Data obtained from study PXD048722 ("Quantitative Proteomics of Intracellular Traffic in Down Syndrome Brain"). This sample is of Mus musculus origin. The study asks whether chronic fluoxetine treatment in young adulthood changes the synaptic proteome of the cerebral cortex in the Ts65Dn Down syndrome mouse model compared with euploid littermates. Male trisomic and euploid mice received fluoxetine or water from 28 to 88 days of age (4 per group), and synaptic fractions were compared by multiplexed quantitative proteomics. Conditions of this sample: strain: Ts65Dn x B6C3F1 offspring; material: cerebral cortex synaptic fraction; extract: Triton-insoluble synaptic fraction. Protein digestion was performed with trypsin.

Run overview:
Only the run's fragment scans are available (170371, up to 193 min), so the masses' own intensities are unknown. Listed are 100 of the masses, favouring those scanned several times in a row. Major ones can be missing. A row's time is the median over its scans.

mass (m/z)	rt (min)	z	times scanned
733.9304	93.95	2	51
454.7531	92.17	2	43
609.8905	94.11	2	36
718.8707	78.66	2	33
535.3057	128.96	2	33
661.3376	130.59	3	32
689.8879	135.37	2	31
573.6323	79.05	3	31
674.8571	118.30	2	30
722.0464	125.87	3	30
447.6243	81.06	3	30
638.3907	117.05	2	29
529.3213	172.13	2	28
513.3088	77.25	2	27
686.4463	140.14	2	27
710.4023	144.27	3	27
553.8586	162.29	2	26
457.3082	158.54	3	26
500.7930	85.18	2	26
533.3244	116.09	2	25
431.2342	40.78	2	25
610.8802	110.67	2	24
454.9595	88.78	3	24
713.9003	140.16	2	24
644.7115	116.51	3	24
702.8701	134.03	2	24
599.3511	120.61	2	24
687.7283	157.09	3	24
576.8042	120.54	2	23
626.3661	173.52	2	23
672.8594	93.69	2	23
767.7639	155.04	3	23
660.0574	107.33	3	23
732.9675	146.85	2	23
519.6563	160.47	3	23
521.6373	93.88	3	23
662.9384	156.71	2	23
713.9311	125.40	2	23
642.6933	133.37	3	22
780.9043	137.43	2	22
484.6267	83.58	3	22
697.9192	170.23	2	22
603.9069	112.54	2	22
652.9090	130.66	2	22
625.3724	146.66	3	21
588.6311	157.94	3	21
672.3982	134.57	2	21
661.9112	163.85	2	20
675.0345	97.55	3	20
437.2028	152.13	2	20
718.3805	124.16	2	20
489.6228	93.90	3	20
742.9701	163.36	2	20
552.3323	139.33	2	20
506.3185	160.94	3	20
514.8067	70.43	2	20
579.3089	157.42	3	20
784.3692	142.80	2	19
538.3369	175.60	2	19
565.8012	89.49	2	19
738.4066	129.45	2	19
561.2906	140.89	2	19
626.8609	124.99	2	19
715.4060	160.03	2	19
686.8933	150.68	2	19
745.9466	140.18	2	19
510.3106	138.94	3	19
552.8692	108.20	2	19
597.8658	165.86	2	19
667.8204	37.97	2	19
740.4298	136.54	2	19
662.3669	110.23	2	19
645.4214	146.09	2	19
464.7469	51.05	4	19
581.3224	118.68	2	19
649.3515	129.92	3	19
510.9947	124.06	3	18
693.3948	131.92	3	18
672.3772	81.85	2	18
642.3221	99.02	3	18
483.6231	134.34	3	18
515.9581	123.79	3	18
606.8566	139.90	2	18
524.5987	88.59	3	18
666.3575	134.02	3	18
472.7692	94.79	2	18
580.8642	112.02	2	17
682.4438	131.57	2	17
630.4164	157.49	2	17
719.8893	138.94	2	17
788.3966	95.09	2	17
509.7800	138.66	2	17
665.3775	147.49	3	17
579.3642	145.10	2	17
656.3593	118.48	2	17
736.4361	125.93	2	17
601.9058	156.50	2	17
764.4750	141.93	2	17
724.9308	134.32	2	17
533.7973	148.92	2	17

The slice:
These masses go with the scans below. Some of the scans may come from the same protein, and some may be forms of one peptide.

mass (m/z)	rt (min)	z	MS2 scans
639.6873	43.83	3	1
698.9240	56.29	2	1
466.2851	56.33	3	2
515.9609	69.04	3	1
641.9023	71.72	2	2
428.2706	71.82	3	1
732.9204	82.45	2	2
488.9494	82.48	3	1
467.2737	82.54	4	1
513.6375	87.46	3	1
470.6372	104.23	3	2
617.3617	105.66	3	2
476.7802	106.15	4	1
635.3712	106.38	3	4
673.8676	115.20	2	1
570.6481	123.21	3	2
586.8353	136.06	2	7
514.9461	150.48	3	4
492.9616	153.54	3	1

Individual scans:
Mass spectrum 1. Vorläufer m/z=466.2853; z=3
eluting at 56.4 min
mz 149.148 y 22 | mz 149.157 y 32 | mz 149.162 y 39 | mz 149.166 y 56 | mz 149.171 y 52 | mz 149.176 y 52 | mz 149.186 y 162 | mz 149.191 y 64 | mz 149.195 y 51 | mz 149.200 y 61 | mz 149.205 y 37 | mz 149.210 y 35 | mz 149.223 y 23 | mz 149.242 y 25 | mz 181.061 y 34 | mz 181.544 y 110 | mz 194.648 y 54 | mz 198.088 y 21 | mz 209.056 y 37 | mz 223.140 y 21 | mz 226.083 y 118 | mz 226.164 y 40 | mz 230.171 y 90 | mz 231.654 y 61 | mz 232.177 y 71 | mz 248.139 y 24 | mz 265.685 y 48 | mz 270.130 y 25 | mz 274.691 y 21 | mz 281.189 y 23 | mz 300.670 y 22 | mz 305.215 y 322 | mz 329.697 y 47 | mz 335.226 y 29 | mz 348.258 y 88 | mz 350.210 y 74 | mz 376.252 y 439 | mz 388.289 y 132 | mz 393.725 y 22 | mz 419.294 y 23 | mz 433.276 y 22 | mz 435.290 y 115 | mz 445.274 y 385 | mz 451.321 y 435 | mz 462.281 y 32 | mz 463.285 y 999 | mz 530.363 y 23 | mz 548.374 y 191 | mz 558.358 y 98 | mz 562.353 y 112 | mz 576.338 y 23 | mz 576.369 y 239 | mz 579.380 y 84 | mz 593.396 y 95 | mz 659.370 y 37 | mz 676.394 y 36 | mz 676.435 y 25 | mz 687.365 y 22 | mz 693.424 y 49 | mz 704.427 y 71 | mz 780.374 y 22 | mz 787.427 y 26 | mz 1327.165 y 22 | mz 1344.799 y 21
Putative peptide: [+304.2071]-ASLQNQK[+304.2071] (0.98)
Fragment assignments: 226.164 y1^2+ | 305.215 intact tag | 348.258 a1 | 376.252 b1 | 435.290 a2 | 445.274 b2-H2O | 451.321 y1 | 463.285 b2 | 548.374 a3 | 558.358 b3-H2O | 562.353 y2-NH3 | 576.369 b3 | 579.380 y2 | 676.394 y3-NH3 | 676.435 a4 | 693.424 y3 | 704.427 b4

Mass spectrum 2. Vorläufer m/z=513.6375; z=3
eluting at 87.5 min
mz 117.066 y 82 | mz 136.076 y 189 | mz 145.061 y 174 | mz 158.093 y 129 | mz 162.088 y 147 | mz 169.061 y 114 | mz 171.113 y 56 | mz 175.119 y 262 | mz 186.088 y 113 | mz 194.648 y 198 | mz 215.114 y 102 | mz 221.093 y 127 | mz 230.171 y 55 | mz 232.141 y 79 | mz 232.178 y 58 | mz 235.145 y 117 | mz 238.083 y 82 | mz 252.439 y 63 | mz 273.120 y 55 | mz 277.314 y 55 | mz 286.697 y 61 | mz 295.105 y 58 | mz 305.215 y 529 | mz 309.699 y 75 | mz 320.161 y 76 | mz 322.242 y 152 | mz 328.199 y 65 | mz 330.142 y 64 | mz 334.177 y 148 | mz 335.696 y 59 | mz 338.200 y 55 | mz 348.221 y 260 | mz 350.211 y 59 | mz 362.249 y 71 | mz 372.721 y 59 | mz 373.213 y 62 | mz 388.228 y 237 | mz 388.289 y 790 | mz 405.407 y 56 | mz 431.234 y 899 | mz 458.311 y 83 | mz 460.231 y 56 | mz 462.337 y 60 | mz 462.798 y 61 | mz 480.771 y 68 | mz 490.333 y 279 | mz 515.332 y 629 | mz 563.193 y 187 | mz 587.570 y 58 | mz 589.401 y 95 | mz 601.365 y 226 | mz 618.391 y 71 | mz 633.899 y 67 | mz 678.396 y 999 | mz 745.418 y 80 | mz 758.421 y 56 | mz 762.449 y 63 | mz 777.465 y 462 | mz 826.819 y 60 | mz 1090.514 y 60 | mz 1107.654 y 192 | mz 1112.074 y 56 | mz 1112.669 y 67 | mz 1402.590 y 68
Putative peptide: SGQGK[+304.2071]VYGLIGR (0.99)
Fragment assignments: 117.066 a2 | 136.076 immonium Y | 145.061 b2 | 158.093 y1-NH3 | 175.119 y1 | 215.114 y2-NH3 | 232.141 y2 | 273.120 b3 | 305.215 intact tag | 320.161 internal-VYG | 328.199 y3-NH3 | 330.142 b4 | 334.177 internal-YGL | 372.721 b5-H2O^2+ | 373.213 b5-NH3^2+ | 458.311 y4 | 515.332 y5 | 589.401 internal-GK[+304.2071]V | 618.391 internal-QGK[+304.2071] | 633.899 y9^2+ | 678.396 y6 | 745.418 b5-NH3 | 762.449 b5 | 777.465 y7

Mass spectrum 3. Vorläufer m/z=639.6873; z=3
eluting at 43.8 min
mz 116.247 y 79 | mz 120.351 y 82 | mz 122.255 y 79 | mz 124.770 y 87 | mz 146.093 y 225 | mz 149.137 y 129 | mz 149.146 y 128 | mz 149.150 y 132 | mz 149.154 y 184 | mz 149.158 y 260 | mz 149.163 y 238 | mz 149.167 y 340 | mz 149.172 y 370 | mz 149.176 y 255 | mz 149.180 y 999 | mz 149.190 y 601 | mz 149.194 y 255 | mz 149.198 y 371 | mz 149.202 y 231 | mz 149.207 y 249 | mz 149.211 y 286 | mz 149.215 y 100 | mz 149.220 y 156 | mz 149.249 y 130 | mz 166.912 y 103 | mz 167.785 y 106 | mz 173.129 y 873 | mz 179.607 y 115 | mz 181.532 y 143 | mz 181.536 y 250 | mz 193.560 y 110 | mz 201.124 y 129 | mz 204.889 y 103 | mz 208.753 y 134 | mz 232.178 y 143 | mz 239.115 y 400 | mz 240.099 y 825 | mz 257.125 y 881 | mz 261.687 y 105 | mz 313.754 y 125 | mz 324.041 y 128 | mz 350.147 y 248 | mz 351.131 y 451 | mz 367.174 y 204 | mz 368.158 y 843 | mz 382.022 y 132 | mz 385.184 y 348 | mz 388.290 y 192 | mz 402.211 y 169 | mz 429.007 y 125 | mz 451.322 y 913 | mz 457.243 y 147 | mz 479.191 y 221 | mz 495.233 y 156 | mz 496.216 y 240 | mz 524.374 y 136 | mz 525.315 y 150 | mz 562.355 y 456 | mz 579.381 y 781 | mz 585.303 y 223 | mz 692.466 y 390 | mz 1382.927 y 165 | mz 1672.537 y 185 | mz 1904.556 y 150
Putative peptide: SLQQQQQQQQLQK[+304.2071] (0.99)
Fragment assignments: 173.129 a2 | 201.124 b2 | 385.184 internal-QQQ | 451.322 y1 | 457.243 b4 | 562.355 y2-NH3 | 579.381 y2 | 585.303 b5 | 692.466 y3

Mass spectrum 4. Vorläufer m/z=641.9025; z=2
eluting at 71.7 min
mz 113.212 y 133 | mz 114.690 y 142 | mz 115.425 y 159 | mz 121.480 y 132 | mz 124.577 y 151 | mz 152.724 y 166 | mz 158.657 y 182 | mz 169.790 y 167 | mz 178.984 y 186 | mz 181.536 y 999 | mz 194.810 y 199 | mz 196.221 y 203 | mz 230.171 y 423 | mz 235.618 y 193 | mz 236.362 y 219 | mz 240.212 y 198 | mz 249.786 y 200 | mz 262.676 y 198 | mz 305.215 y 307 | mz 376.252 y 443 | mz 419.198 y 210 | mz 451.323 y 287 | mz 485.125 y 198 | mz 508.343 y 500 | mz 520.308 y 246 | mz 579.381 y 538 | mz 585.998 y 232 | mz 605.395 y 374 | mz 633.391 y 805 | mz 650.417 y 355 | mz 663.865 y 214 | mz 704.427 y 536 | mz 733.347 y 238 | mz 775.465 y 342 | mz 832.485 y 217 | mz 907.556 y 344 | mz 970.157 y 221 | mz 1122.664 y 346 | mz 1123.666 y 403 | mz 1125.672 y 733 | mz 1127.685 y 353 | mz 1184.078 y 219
Putative peptide: [+304.2071]-ASGLAAGK[+304.2071] (0.99)
Fragment assignments: 305.215 intact tag | 376.252 b1 | 451.323 y1 | 508.343 y2 | 520.308 b3 | 579.381 y3 | 605.395 a4 | 633.391 b4 | 650.417 y4 | 704.427 b5 | 775.465 b6 | 832.485 b7 | 907.556 y7

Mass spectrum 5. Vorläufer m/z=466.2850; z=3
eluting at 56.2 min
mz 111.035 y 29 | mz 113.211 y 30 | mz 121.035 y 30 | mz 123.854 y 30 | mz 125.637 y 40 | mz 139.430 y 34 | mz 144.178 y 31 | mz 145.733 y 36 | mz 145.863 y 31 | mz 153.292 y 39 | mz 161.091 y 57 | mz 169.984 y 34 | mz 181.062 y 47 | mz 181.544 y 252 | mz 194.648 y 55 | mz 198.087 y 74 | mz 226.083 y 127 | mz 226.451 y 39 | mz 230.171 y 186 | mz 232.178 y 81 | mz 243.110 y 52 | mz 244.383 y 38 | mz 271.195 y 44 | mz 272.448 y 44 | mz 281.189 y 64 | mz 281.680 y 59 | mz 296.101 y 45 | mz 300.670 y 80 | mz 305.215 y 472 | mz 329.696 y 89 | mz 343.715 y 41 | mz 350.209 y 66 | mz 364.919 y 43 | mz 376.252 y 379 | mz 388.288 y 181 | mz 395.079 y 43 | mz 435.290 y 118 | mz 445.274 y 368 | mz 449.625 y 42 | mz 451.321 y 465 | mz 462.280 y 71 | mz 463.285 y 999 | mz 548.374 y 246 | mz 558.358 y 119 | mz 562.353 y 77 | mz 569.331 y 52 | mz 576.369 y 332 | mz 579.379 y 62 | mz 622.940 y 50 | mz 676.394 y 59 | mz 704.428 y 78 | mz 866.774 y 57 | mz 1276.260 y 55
The same precursor as scan 1 and at about the same time. Recurring here: scan 1's b1, b2, b3, b4, y1 and y2.
Putative peptide: [+304.2071]-ASLQNQK[+304.2071] (0.98)
Fragment assignments: 243.110 internal-QN | 281.680 y2-NH3^2+ | 305.215 intact tag | 376.252 b1 | 435.290 a2 | 445.274 b2-H2O | 451.321 y1 | 463.285 b2 | 548.374 a3 | 558.358 b3-H2O | 562.353 y2-NH3 | 576.369 b3 | 579.379 y2 | 676.394 y3-NH3 | 704.428 b4

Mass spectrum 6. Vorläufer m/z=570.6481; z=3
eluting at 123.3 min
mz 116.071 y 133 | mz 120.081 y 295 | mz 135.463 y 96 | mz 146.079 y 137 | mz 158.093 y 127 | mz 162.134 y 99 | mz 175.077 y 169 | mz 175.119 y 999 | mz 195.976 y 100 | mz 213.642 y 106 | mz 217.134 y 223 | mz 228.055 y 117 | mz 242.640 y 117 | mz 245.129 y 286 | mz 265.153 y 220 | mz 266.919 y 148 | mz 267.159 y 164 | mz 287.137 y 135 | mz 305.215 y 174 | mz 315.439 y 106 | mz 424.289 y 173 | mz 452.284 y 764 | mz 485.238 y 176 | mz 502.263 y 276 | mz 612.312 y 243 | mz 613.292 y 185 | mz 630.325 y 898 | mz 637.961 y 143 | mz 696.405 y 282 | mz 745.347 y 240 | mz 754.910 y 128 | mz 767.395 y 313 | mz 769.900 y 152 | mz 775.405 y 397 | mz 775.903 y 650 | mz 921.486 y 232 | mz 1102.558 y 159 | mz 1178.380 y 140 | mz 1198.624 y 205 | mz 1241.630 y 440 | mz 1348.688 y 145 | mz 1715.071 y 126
Putative peptide: [+304.2071]-FPFIRDQPTER (0.99)
Fragment assignments: 120.081 immonium F | 158.093 y1-NH3 | 175.119 y1 | 217.134 internal-PF-CO | 245.129 internal-PF | 287.137 y2-NH3 | 305.215 intact tag | 424.289 a1 | 452.284 b1 | 485.238 y4-NH3 | 502.263 y4 | 612.312 y5-H2O | 613.292 y5-NH3 | 630.325 y5 | 696.405 b3 | 745.347 y6 | 1241.630 y10-NH3

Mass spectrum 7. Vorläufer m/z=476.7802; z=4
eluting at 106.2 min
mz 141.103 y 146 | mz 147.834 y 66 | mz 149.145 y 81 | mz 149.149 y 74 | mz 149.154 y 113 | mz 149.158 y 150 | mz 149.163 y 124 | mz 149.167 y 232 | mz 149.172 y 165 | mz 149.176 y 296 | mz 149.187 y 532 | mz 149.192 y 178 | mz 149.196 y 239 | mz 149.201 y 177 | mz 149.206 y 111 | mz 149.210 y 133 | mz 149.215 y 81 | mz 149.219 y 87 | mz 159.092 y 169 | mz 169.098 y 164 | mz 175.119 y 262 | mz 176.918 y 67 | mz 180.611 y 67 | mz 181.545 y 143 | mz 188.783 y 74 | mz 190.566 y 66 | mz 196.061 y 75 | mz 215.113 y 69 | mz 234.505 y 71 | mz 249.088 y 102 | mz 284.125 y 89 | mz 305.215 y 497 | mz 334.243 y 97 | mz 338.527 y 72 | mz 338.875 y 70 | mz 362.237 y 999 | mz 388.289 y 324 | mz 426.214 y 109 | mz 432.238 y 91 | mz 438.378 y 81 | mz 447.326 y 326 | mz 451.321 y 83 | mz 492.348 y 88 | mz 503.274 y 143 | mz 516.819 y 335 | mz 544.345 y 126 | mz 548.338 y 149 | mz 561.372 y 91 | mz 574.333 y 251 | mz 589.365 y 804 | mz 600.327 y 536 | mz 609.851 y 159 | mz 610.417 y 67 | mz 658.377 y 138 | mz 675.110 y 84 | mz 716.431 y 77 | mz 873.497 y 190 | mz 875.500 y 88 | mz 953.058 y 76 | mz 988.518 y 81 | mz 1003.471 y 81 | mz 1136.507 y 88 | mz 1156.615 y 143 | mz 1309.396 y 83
Putative peptide: [+304.2071]-GINPADK[+304.2071]PAWAR (0.99)
Fragment assignments: 159.092 immonium W | 175.119 y1 | 284.125 internal-PAD | 305.215 intact tag | 334.243 a1 | 362.237 b1 | 426.214 internal-PAWA | 432.238 y3 | 447.326 a2 | 503.274 y4 | 516.819 y6^2+ | 561.372 a3 | 574.333 y7^2+ | 589.365 b3 | 600.327 y5 | 609.851 y8^2+ | 658.377 y9^2+ | 716.431 internal-PADK[+304.2071]

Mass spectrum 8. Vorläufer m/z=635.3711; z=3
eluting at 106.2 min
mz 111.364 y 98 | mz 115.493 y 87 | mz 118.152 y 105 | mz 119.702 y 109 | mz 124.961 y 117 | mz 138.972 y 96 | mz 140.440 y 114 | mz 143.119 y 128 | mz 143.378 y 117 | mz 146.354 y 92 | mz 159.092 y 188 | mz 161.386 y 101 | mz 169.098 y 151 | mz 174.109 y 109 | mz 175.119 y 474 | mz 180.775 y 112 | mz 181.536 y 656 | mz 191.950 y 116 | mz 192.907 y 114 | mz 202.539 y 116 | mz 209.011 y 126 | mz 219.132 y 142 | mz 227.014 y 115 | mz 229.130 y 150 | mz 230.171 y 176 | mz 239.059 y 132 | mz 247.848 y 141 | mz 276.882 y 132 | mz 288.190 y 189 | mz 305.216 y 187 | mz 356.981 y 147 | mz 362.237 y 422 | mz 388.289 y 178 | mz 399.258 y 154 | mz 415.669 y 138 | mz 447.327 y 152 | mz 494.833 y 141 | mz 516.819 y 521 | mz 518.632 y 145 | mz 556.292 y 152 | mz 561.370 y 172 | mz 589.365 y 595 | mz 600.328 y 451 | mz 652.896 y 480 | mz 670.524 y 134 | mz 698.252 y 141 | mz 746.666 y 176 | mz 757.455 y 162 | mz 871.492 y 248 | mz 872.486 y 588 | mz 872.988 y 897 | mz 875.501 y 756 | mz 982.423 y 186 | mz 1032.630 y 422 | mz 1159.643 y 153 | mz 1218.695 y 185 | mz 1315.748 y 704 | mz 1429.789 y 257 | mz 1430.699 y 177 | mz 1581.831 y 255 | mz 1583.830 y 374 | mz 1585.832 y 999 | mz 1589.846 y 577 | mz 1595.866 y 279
The same neutral mass as scan 7, at another charge and at about the same time. Shared peaks include scan 7's b1, b3, y1, y5 and y6^2+.
Putative peptide: [+304.2071]-GINPADK[+304.2071]PAWAR (0.99)
Fragment assignments: 159.092 immonium W | 175.119 y1 | 229.130 y2-NH3 | 305.216 intact tag | 362.237 b1 | 447.327 a2 | 516.819 y6^2+ | 561.370 a3 | 589.365 b3 | 600.328 y5 | 652.896 b7^2+ | 757.455 b5 | 872.486 b6 | 1032.630 y6 | 1218.695 y8 | 1315.748 y9 | 1429.789 y10

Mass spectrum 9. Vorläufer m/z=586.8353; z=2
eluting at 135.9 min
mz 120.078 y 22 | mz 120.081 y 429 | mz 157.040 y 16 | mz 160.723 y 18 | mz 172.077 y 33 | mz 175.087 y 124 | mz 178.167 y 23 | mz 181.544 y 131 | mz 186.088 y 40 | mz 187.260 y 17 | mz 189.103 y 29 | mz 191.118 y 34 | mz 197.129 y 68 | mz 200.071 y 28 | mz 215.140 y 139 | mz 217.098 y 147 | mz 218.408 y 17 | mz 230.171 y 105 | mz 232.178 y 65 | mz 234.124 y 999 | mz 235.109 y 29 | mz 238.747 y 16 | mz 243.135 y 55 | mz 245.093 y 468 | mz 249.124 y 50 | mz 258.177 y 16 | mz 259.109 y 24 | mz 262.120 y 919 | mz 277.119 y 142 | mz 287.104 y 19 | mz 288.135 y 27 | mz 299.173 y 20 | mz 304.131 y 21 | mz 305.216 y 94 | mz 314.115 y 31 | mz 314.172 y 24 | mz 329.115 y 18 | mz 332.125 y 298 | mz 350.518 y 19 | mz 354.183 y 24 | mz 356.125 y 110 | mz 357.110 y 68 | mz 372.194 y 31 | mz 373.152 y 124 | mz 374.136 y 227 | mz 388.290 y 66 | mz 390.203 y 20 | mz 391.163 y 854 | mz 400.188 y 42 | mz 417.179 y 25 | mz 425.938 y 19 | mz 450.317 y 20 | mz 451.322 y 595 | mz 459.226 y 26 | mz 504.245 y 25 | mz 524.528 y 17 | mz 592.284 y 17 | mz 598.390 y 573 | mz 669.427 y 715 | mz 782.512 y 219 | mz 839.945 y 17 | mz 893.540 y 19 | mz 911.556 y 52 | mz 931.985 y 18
Putative peptide: NFEIAFK[+304.2071] (0.95)
Fragment assignments: 120.081 immonium F | 215.140 internal-EI-CO | 234.124 a2 | 243.135 internal-EI | 245.093 b2-NH3 | 249.124 internal-FE-CO | 259.109 internal-FE-H2O | 262.120 b2 | 277.119 internal-FE | 305.216 intact tag | 314.172 internal-EIA | 372.194 internal-FEI-H2O | 373.152 b3-H2O | 374.136 b3-NH3 | 390.203 internal-FEI | 391.163 b3 | 451.322 y1 | 504.245 b4 | 598.390 y2 | 669.427 y3 | 782.512 y4 | 893.540 y5-H2O | 911.556 y5

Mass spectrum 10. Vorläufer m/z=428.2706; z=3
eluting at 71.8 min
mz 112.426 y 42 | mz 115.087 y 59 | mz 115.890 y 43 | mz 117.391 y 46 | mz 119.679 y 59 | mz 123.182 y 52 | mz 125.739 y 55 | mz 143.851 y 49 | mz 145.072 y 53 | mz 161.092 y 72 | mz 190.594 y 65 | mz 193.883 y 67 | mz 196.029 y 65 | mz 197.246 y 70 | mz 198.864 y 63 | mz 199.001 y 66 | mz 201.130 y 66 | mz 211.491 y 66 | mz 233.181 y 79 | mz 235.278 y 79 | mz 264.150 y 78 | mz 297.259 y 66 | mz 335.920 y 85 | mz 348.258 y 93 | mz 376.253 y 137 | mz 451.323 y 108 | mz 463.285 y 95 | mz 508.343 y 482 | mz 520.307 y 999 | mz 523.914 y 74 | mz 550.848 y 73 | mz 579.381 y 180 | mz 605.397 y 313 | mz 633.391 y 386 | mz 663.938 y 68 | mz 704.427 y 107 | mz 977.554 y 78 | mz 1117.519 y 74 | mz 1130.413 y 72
The same neutral mass as scan 4, in a different charge state and at about the same time. Shared peaks include scan 4's b1, b3, b4, b5, y1, y2 and y3.
Putative peptide: [+304.2071]-ASGLAAGK[+304.2071] (0.99)
Fragment assignments: 348.258 a1 | 376.253 b1 | 451.323 y1 | 463.285 b2 | 508.343 y2 | 520.307 b3 | 579.381 y3 | 605.397 a4 | 633.391 b4 | 704.427 b5

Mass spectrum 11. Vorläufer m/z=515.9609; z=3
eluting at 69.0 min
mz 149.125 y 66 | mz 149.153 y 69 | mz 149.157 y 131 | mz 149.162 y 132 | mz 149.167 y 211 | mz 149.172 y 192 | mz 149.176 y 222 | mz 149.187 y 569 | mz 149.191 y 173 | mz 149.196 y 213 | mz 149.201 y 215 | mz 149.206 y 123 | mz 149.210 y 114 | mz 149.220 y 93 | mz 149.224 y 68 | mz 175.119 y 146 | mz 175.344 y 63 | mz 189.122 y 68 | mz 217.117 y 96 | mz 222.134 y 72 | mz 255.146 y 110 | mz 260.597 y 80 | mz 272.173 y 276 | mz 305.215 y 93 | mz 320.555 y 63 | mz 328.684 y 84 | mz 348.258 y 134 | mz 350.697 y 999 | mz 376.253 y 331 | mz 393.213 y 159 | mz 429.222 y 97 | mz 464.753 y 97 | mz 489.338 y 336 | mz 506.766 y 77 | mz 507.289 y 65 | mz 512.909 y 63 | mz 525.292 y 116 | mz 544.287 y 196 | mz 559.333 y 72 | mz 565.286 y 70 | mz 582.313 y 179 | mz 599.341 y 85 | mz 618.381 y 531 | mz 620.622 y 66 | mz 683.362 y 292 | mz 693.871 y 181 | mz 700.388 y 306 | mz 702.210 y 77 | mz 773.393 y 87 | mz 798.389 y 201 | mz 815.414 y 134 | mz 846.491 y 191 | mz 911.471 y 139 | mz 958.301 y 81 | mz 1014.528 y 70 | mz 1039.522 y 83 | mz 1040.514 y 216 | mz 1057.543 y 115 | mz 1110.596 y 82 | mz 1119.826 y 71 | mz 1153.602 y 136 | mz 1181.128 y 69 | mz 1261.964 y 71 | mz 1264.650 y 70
Putative peptide: [+304.2071]-AIELDTGNRPR (0.99)
Fragment assignments: 175.119 y1 | 255.146 y2-NH3 | 272.173 y2 | 305.215 intact tag | 348.258 a1 | 350.697 y6^2+ | 376.253 b1 | 429.222 internal-TGNR | 464.753 y8^2+ | 489.338 b2 | 525.292 y4-NH3 | 582.313 y5-NH3 | 599.341 y5 | 618.381 b3 | 683.362 y6-NH3 | 700.388 y6 | 798.389 y7-NH3 | 815.414 y7 | 846.491 b5 | 911.471 y8-NH3 | 1040.514 y9-NH3 | 1057.543 y9 | 1153.602 y10-NH3

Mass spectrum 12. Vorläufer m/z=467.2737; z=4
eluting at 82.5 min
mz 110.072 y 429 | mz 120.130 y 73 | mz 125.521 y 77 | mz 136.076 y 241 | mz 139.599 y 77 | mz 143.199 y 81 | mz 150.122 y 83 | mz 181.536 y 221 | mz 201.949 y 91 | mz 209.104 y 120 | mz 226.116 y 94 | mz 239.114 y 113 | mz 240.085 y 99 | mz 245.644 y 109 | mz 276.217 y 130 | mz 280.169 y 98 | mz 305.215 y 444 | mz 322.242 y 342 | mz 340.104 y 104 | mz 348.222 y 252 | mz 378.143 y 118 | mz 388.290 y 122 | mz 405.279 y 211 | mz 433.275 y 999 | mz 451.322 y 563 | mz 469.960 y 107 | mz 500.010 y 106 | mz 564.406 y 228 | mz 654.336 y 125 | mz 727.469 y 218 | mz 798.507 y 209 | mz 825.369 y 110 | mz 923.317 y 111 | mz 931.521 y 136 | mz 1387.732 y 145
Putative peptide: [+304.2071]-QLQQEHAYLK[+304.2071] (0.99)
Fragment assignments: 110.072 immonium H | 136.076 immonium Y | 209.104 internal-HA | 305.215 intact tag | 405.279 a1 | 433.275 b1 | 451.322 y1 | 564.406 y2 | 727.469 y3 | 798.507 y4 | 931.521 b5

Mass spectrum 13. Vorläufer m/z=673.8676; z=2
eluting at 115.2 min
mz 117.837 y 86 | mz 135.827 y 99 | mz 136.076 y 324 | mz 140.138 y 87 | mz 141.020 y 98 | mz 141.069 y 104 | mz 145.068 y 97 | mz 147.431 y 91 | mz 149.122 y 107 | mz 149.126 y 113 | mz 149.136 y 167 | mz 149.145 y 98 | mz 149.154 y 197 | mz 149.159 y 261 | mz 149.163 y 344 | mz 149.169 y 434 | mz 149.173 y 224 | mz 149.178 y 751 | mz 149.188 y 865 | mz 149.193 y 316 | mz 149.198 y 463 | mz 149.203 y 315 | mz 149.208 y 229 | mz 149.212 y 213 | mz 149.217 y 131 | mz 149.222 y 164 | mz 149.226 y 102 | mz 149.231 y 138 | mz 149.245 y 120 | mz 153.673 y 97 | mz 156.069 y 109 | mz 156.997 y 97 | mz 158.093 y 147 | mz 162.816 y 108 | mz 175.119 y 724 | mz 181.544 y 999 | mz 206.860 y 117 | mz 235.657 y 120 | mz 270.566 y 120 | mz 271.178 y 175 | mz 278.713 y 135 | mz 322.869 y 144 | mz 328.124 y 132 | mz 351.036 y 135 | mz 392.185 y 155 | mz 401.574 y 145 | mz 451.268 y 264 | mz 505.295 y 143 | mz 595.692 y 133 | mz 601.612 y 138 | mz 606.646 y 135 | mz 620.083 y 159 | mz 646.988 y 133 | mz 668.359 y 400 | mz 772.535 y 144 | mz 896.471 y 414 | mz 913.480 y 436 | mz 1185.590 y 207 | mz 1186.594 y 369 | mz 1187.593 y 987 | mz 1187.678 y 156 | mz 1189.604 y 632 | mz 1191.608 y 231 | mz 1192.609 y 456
Putative peptide: [+304.2071]-EAYVEYLR (0.90)
Fragment assignments: 136.076 immonium Y | 158.093 y1-NH3 | 175.119 y1 | 271.178 y2-NH3 | 451.268 y3 | 505.295 b2 | 668.359 b3 | 896.471 b5 | 913.480 y7

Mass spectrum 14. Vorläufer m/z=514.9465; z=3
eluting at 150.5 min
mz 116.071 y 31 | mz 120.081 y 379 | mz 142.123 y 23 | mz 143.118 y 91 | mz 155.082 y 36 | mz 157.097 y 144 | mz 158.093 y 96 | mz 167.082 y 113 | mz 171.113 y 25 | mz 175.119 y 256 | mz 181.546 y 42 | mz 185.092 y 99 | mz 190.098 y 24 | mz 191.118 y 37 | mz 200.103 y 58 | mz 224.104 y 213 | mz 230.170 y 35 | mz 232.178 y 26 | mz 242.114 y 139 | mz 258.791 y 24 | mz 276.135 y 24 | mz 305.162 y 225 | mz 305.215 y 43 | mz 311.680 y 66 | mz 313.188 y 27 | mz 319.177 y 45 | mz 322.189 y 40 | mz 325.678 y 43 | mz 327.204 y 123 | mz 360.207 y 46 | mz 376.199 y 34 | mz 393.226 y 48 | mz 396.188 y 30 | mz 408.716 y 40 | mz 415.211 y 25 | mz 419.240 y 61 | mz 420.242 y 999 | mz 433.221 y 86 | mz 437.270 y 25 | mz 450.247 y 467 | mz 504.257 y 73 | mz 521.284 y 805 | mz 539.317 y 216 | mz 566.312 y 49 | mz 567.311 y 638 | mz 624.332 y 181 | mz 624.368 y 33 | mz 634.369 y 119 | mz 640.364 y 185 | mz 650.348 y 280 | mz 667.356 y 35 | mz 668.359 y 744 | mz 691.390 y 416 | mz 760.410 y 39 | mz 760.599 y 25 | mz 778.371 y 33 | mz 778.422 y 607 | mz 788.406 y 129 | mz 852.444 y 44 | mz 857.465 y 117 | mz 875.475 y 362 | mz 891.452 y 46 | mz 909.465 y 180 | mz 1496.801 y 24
Putative peptide: [+304.2071]-DFTPSGIAGAFR (0.99)
Fragment assignments: 120.081 immonium F | 143.118 internal-GI-CO | 157.097 internal-PS-CO | 158.093 y1-NH3 | 167.082 internal-PS-H2O | 171.113 internal-GI | 175.119 y1 | 185.092 internal-PS | 200.103 internal-AGA | 224.104 internal-PSG-H2O | 242.114 internal-PSG | 276.135 internal-GAF | 305.162 y2-NH3 | 305.215 intact tag | 313.188 internal-IAGA | 322.189 y2 | 376.199 y3-NH3 | 393.226 y3 | 420.242 b1 | 433.221 y4-NH3 | 450.247 y4 | 504.257 y5-NH3 | 521.284 y5 | 539.317 a2 | 567.311 b2 | 634.369 y6 | 640.364 a3 | 650.348 b3-H2O | 668.359 b3 | 691.390 y7 | 760.410 y8-H2O | 778.422 y8 | 852.444 b5 | 857.465 y9-H2O | 875.475 y9 | 891.452 b6-H2O | 909.465 b6

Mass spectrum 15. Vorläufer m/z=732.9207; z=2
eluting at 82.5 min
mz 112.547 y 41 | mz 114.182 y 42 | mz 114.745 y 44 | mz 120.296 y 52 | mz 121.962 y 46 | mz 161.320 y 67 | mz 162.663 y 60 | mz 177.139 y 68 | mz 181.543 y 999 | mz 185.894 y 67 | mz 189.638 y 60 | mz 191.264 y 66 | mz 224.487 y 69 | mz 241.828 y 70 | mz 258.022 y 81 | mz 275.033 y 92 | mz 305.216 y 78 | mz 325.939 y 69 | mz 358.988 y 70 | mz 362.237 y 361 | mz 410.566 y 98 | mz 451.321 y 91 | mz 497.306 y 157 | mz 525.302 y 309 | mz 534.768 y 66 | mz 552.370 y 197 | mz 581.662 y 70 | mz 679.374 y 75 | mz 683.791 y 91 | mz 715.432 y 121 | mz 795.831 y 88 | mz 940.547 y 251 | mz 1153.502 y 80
Putative peptide: [+304.2071]-GYPGAYTK[+304.2071] (0.99)
Fragment assignments: 305.216 intact tag | 362.237 b1 | 451.321 y1 | 497.306 a2 | 525.302 b2 | 552.370 y2 | 679.374 b4 | 715.432 y3 | 940.547 y6

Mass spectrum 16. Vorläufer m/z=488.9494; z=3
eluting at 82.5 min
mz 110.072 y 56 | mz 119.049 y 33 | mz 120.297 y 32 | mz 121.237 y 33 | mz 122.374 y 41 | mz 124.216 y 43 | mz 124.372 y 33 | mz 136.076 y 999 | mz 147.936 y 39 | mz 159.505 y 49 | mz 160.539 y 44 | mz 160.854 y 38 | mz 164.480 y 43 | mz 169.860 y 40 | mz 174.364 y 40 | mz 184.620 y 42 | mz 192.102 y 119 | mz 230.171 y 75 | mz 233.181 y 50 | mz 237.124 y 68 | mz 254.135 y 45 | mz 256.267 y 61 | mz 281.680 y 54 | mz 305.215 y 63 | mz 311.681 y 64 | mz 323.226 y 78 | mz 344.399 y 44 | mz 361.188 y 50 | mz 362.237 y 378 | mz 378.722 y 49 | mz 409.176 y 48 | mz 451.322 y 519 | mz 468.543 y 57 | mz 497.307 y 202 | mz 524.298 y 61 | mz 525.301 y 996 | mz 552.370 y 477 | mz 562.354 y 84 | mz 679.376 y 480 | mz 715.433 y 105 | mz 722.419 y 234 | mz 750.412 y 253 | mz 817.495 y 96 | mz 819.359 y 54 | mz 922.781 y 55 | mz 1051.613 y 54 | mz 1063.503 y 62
Same neutral mass as scan 15, in a different charge state and at about the same time. Recurring here: scan 15's b1, b2, b4, y1, y2 and y3.
Putative peptide: [+304.2071]-GYPGAYTK[+304.2071] (0.99)
Fragment assignments: 136.076 immonium Y | 305.215 intact tag | 362.237 b1 | 451.322 y1 | 497.307 a2 | 525.301 b2 | 552.370 y2 | 679.376 b4 | 715.433 y3 | 722.419 a5 | 750.412 b5

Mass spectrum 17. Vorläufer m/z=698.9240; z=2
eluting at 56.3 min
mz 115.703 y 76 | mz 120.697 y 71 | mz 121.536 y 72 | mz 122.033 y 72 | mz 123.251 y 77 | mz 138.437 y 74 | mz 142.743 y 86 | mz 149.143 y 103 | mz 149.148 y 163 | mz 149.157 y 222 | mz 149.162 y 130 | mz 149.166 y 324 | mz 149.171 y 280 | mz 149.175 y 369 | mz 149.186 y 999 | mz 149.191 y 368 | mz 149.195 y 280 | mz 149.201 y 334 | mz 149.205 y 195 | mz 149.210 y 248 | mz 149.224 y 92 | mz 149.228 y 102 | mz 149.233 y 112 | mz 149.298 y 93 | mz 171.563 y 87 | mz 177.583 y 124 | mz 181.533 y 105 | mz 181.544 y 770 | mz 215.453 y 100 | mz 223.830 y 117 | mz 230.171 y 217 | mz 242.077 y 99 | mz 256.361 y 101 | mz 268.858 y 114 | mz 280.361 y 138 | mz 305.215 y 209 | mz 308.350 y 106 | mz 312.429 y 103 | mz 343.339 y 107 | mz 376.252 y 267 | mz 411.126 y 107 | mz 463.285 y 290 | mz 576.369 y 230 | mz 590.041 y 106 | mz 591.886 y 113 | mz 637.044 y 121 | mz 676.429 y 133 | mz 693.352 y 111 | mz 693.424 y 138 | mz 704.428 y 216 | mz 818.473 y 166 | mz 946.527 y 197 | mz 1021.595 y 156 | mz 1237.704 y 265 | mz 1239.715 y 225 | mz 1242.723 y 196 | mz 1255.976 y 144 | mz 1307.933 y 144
Same neutral mass as scan 5, at another charge and at about the same time. Recurring here: scan 5's b1, b2, b3 and b4.
Putative peptide: [+304.2071]-ASLQNQK[+304.2071] (0.99)
Fragment assignments: 305.215 intact tag | 376.252 b1 | 463.285 b2 | 576.369 b3 | 676.429 a4 | 693.424 y3 | 704.428 b4 | 818.473 b5 | 946.527 b6 | 1021.595 y6

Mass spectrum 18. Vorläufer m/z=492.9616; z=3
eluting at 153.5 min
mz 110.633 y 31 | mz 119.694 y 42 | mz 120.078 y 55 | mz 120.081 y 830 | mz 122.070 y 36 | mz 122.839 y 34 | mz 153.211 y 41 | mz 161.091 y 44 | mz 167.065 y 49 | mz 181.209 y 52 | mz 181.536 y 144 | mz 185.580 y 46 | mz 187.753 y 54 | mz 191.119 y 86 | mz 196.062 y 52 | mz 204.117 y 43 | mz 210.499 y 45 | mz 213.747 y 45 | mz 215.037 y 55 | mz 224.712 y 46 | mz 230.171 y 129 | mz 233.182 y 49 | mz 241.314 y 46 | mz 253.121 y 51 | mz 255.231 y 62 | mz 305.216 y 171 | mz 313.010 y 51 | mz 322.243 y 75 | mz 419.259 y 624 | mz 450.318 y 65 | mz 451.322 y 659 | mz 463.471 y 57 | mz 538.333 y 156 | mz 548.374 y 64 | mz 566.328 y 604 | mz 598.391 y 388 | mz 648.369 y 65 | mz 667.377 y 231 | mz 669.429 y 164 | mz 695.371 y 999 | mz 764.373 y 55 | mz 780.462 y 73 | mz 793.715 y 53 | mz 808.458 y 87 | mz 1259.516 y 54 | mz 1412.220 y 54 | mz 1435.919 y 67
Compared with scan 9, the neutral mass is about 304.21 Da heavier. Recurring here: scan 9's y1, y2 and y3. Shifted by that mass: scan 9's b2 to 566.328, b3 to 695.371, b4 to 808.458.
Putative peptide: [+304.2071]-NFEIAFK[+304.2071] (0.99)
Fragment assignments: 120.081 immonium F | 305.216 intact tag | 419.259 b1 | 451.322 y1 | 538.333 a2 | 566.328 b2 | 598.391 y2 | 667.377 a3 | 669.429 y3 | 695.371 b3 | 780.462 a4 | 808.458 b4

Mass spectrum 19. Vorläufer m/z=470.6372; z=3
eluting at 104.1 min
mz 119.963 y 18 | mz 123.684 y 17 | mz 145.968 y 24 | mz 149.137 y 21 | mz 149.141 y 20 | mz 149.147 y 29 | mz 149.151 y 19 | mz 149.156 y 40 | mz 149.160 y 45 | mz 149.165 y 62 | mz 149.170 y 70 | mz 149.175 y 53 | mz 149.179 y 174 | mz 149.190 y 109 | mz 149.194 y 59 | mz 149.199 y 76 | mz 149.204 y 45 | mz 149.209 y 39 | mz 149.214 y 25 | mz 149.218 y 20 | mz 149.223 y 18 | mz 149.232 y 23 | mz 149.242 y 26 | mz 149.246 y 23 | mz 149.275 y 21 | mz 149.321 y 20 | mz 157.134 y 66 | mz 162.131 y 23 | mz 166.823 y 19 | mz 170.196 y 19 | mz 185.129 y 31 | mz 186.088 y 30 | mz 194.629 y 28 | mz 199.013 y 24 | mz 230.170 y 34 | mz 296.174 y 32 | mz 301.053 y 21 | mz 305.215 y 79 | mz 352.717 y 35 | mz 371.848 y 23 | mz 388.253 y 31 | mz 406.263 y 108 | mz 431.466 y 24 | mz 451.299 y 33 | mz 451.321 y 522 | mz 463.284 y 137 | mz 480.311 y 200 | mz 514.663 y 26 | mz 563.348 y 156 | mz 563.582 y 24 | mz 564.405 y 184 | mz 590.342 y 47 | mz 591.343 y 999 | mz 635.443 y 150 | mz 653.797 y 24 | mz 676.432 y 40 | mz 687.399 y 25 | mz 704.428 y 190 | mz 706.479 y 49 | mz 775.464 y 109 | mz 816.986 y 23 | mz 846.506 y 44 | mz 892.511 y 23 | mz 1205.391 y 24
Putative peptide: [+304.2071]-TGQLAAIK[+304.2071] (0.99)
Fragment assignments: 157.134 internal-LA-CO | 185.129 internal-LA | 186.088 internal-GQ | 305.215 intact tag | 406.263 b1 | 451.321 y1 | 463.284 b2 | 563.348 a3 | 564.405 y2 | 591.343 b3 | 635.443 y3 | 676.432 a4 | 687.399 b4-NH3 | 704.428 b4 | 706.479 y4 | 775.464 b5 | 846.506 b6

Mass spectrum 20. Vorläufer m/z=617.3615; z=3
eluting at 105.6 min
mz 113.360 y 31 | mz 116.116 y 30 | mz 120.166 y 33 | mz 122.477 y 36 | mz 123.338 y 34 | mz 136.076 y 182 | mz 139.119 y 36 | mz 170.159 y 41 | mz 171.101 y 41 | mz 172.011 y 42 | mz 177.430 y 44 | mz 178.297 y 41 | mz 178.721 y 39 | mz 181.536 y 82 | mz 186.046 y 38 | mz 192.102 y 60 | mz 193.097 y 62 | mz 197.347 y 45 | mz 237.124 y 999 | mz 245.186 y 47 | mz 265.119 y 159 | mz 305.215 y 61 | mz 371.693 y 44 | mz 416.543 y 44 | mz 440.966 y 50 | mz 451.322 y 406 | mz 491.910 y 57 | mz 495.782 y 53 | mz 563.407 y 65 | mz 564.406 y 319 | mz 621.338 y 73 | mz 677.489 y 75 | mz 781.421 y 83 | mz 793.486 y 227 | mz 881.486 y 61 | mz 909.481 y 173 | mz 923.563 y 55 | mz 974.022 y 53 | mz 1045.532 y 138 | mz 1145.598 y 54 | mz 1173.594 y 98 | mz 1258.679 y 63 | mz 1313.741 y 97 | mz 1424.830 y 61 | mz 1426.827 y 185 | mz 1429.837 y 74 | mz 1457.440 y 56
Putative peptide: TYLSRPPTEQLLK[+304.2071] (0.99)
Fragment assignments: 136.076 immonium Y | 237.124 a2 | 265.119 b2 | 305.215 intact tag | 451.322 y1 | 564.406 y2 | 621.338 b5 | 677.489 y3 | 793.486 y11^2+ | 1045.532 b9 | 1145.598 a10 | 1173.594 b10

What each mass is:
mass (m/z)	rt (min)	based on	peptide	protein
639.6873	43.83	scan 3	SLQQQQQQQQLQK[+304.2071]	Mink1
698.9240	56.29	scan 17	[+304.2071]-ASLQNQK[+304.2071]	Vps9d1
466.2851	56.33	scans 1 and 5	[+304.2071]-ASLQNQK[+304.2071]	Vps9d1
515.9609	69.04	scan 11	[+304.2071]-AIELDTGNRPR	Vps9d1
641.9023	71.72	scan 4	[+304.2071]-ASGLAAGK[+304.2071]	Gart
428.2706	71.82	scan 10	[+304.2071]-ASGLAAGK[+304.2071]	Gart
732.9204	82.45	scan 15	[+304.2071]-GYPGAYTK[+304.2071]	Gart
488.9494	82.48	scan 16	[+304.2071]-GYPGAYTK[+304.2071]	Gart
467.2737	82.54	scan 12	[+304.2071]-QLQQEHAYLK[+304.2071]	Mink1
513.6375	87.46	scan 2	SGQGK[+304.2071]VYGLIGR	Mink1
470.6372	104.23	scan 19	[+304.2071]-TGQLAAIK[+304.2071]	Mink1 (or a close relative)
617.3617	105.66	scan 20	TYLSRPPTEQLLK[+304.2071]	Mink1
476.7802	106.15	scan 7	[+304.2071]-GINPADK[+304.2071]PAWAR	Mink1
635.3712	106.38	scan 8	[+304.2071]-GINPADK[+304.2071]PAWAR	Mink1
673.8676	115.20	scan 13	[+304.2071]-EAYVEYLR	Vps9d1
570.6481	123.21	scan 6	[+304.2071]-FPFIRDQPTER	Mink1
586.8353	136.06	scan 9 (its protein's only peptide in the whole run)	NFEIAFK[+304.2071]	Micu1 (rests on one peptide)
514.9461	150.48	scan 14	[+304.2071]-DFTPSGIAGAFR	Atp5mf
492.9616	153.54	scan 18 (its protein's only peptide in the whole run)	[+304.2071]-NFEIAFK[+304.2071]	Micu1 (rests on one peptide)

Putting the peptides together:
- Scans 1, 5, 11, 13 and 17: 3 peptides of VPS9 domain-containing protein 1 (Vps9d1, Q8C190). These scans cover residues 23-41 and 152-158 of its 649 residues.
- Scans 2, 3, 6, 7, 8, 12, 19 and 20: 7 peptides of Misshapen-like kinase 1 (Mink1, Q9JM52). These scans cover residues 47-54, 273-296, 468-490, 512-523 and 1022-1033 of its 1308 residues. 1 of the peptides could also come from a close relative.
- Scans 4, 10, 15 and 16: 2 peptides of Trifunctional purine biosynthetic protein adenosine-3 (Gart, Q64737). These scans cover residues 149-156 and 343-350 of its 1010 residues.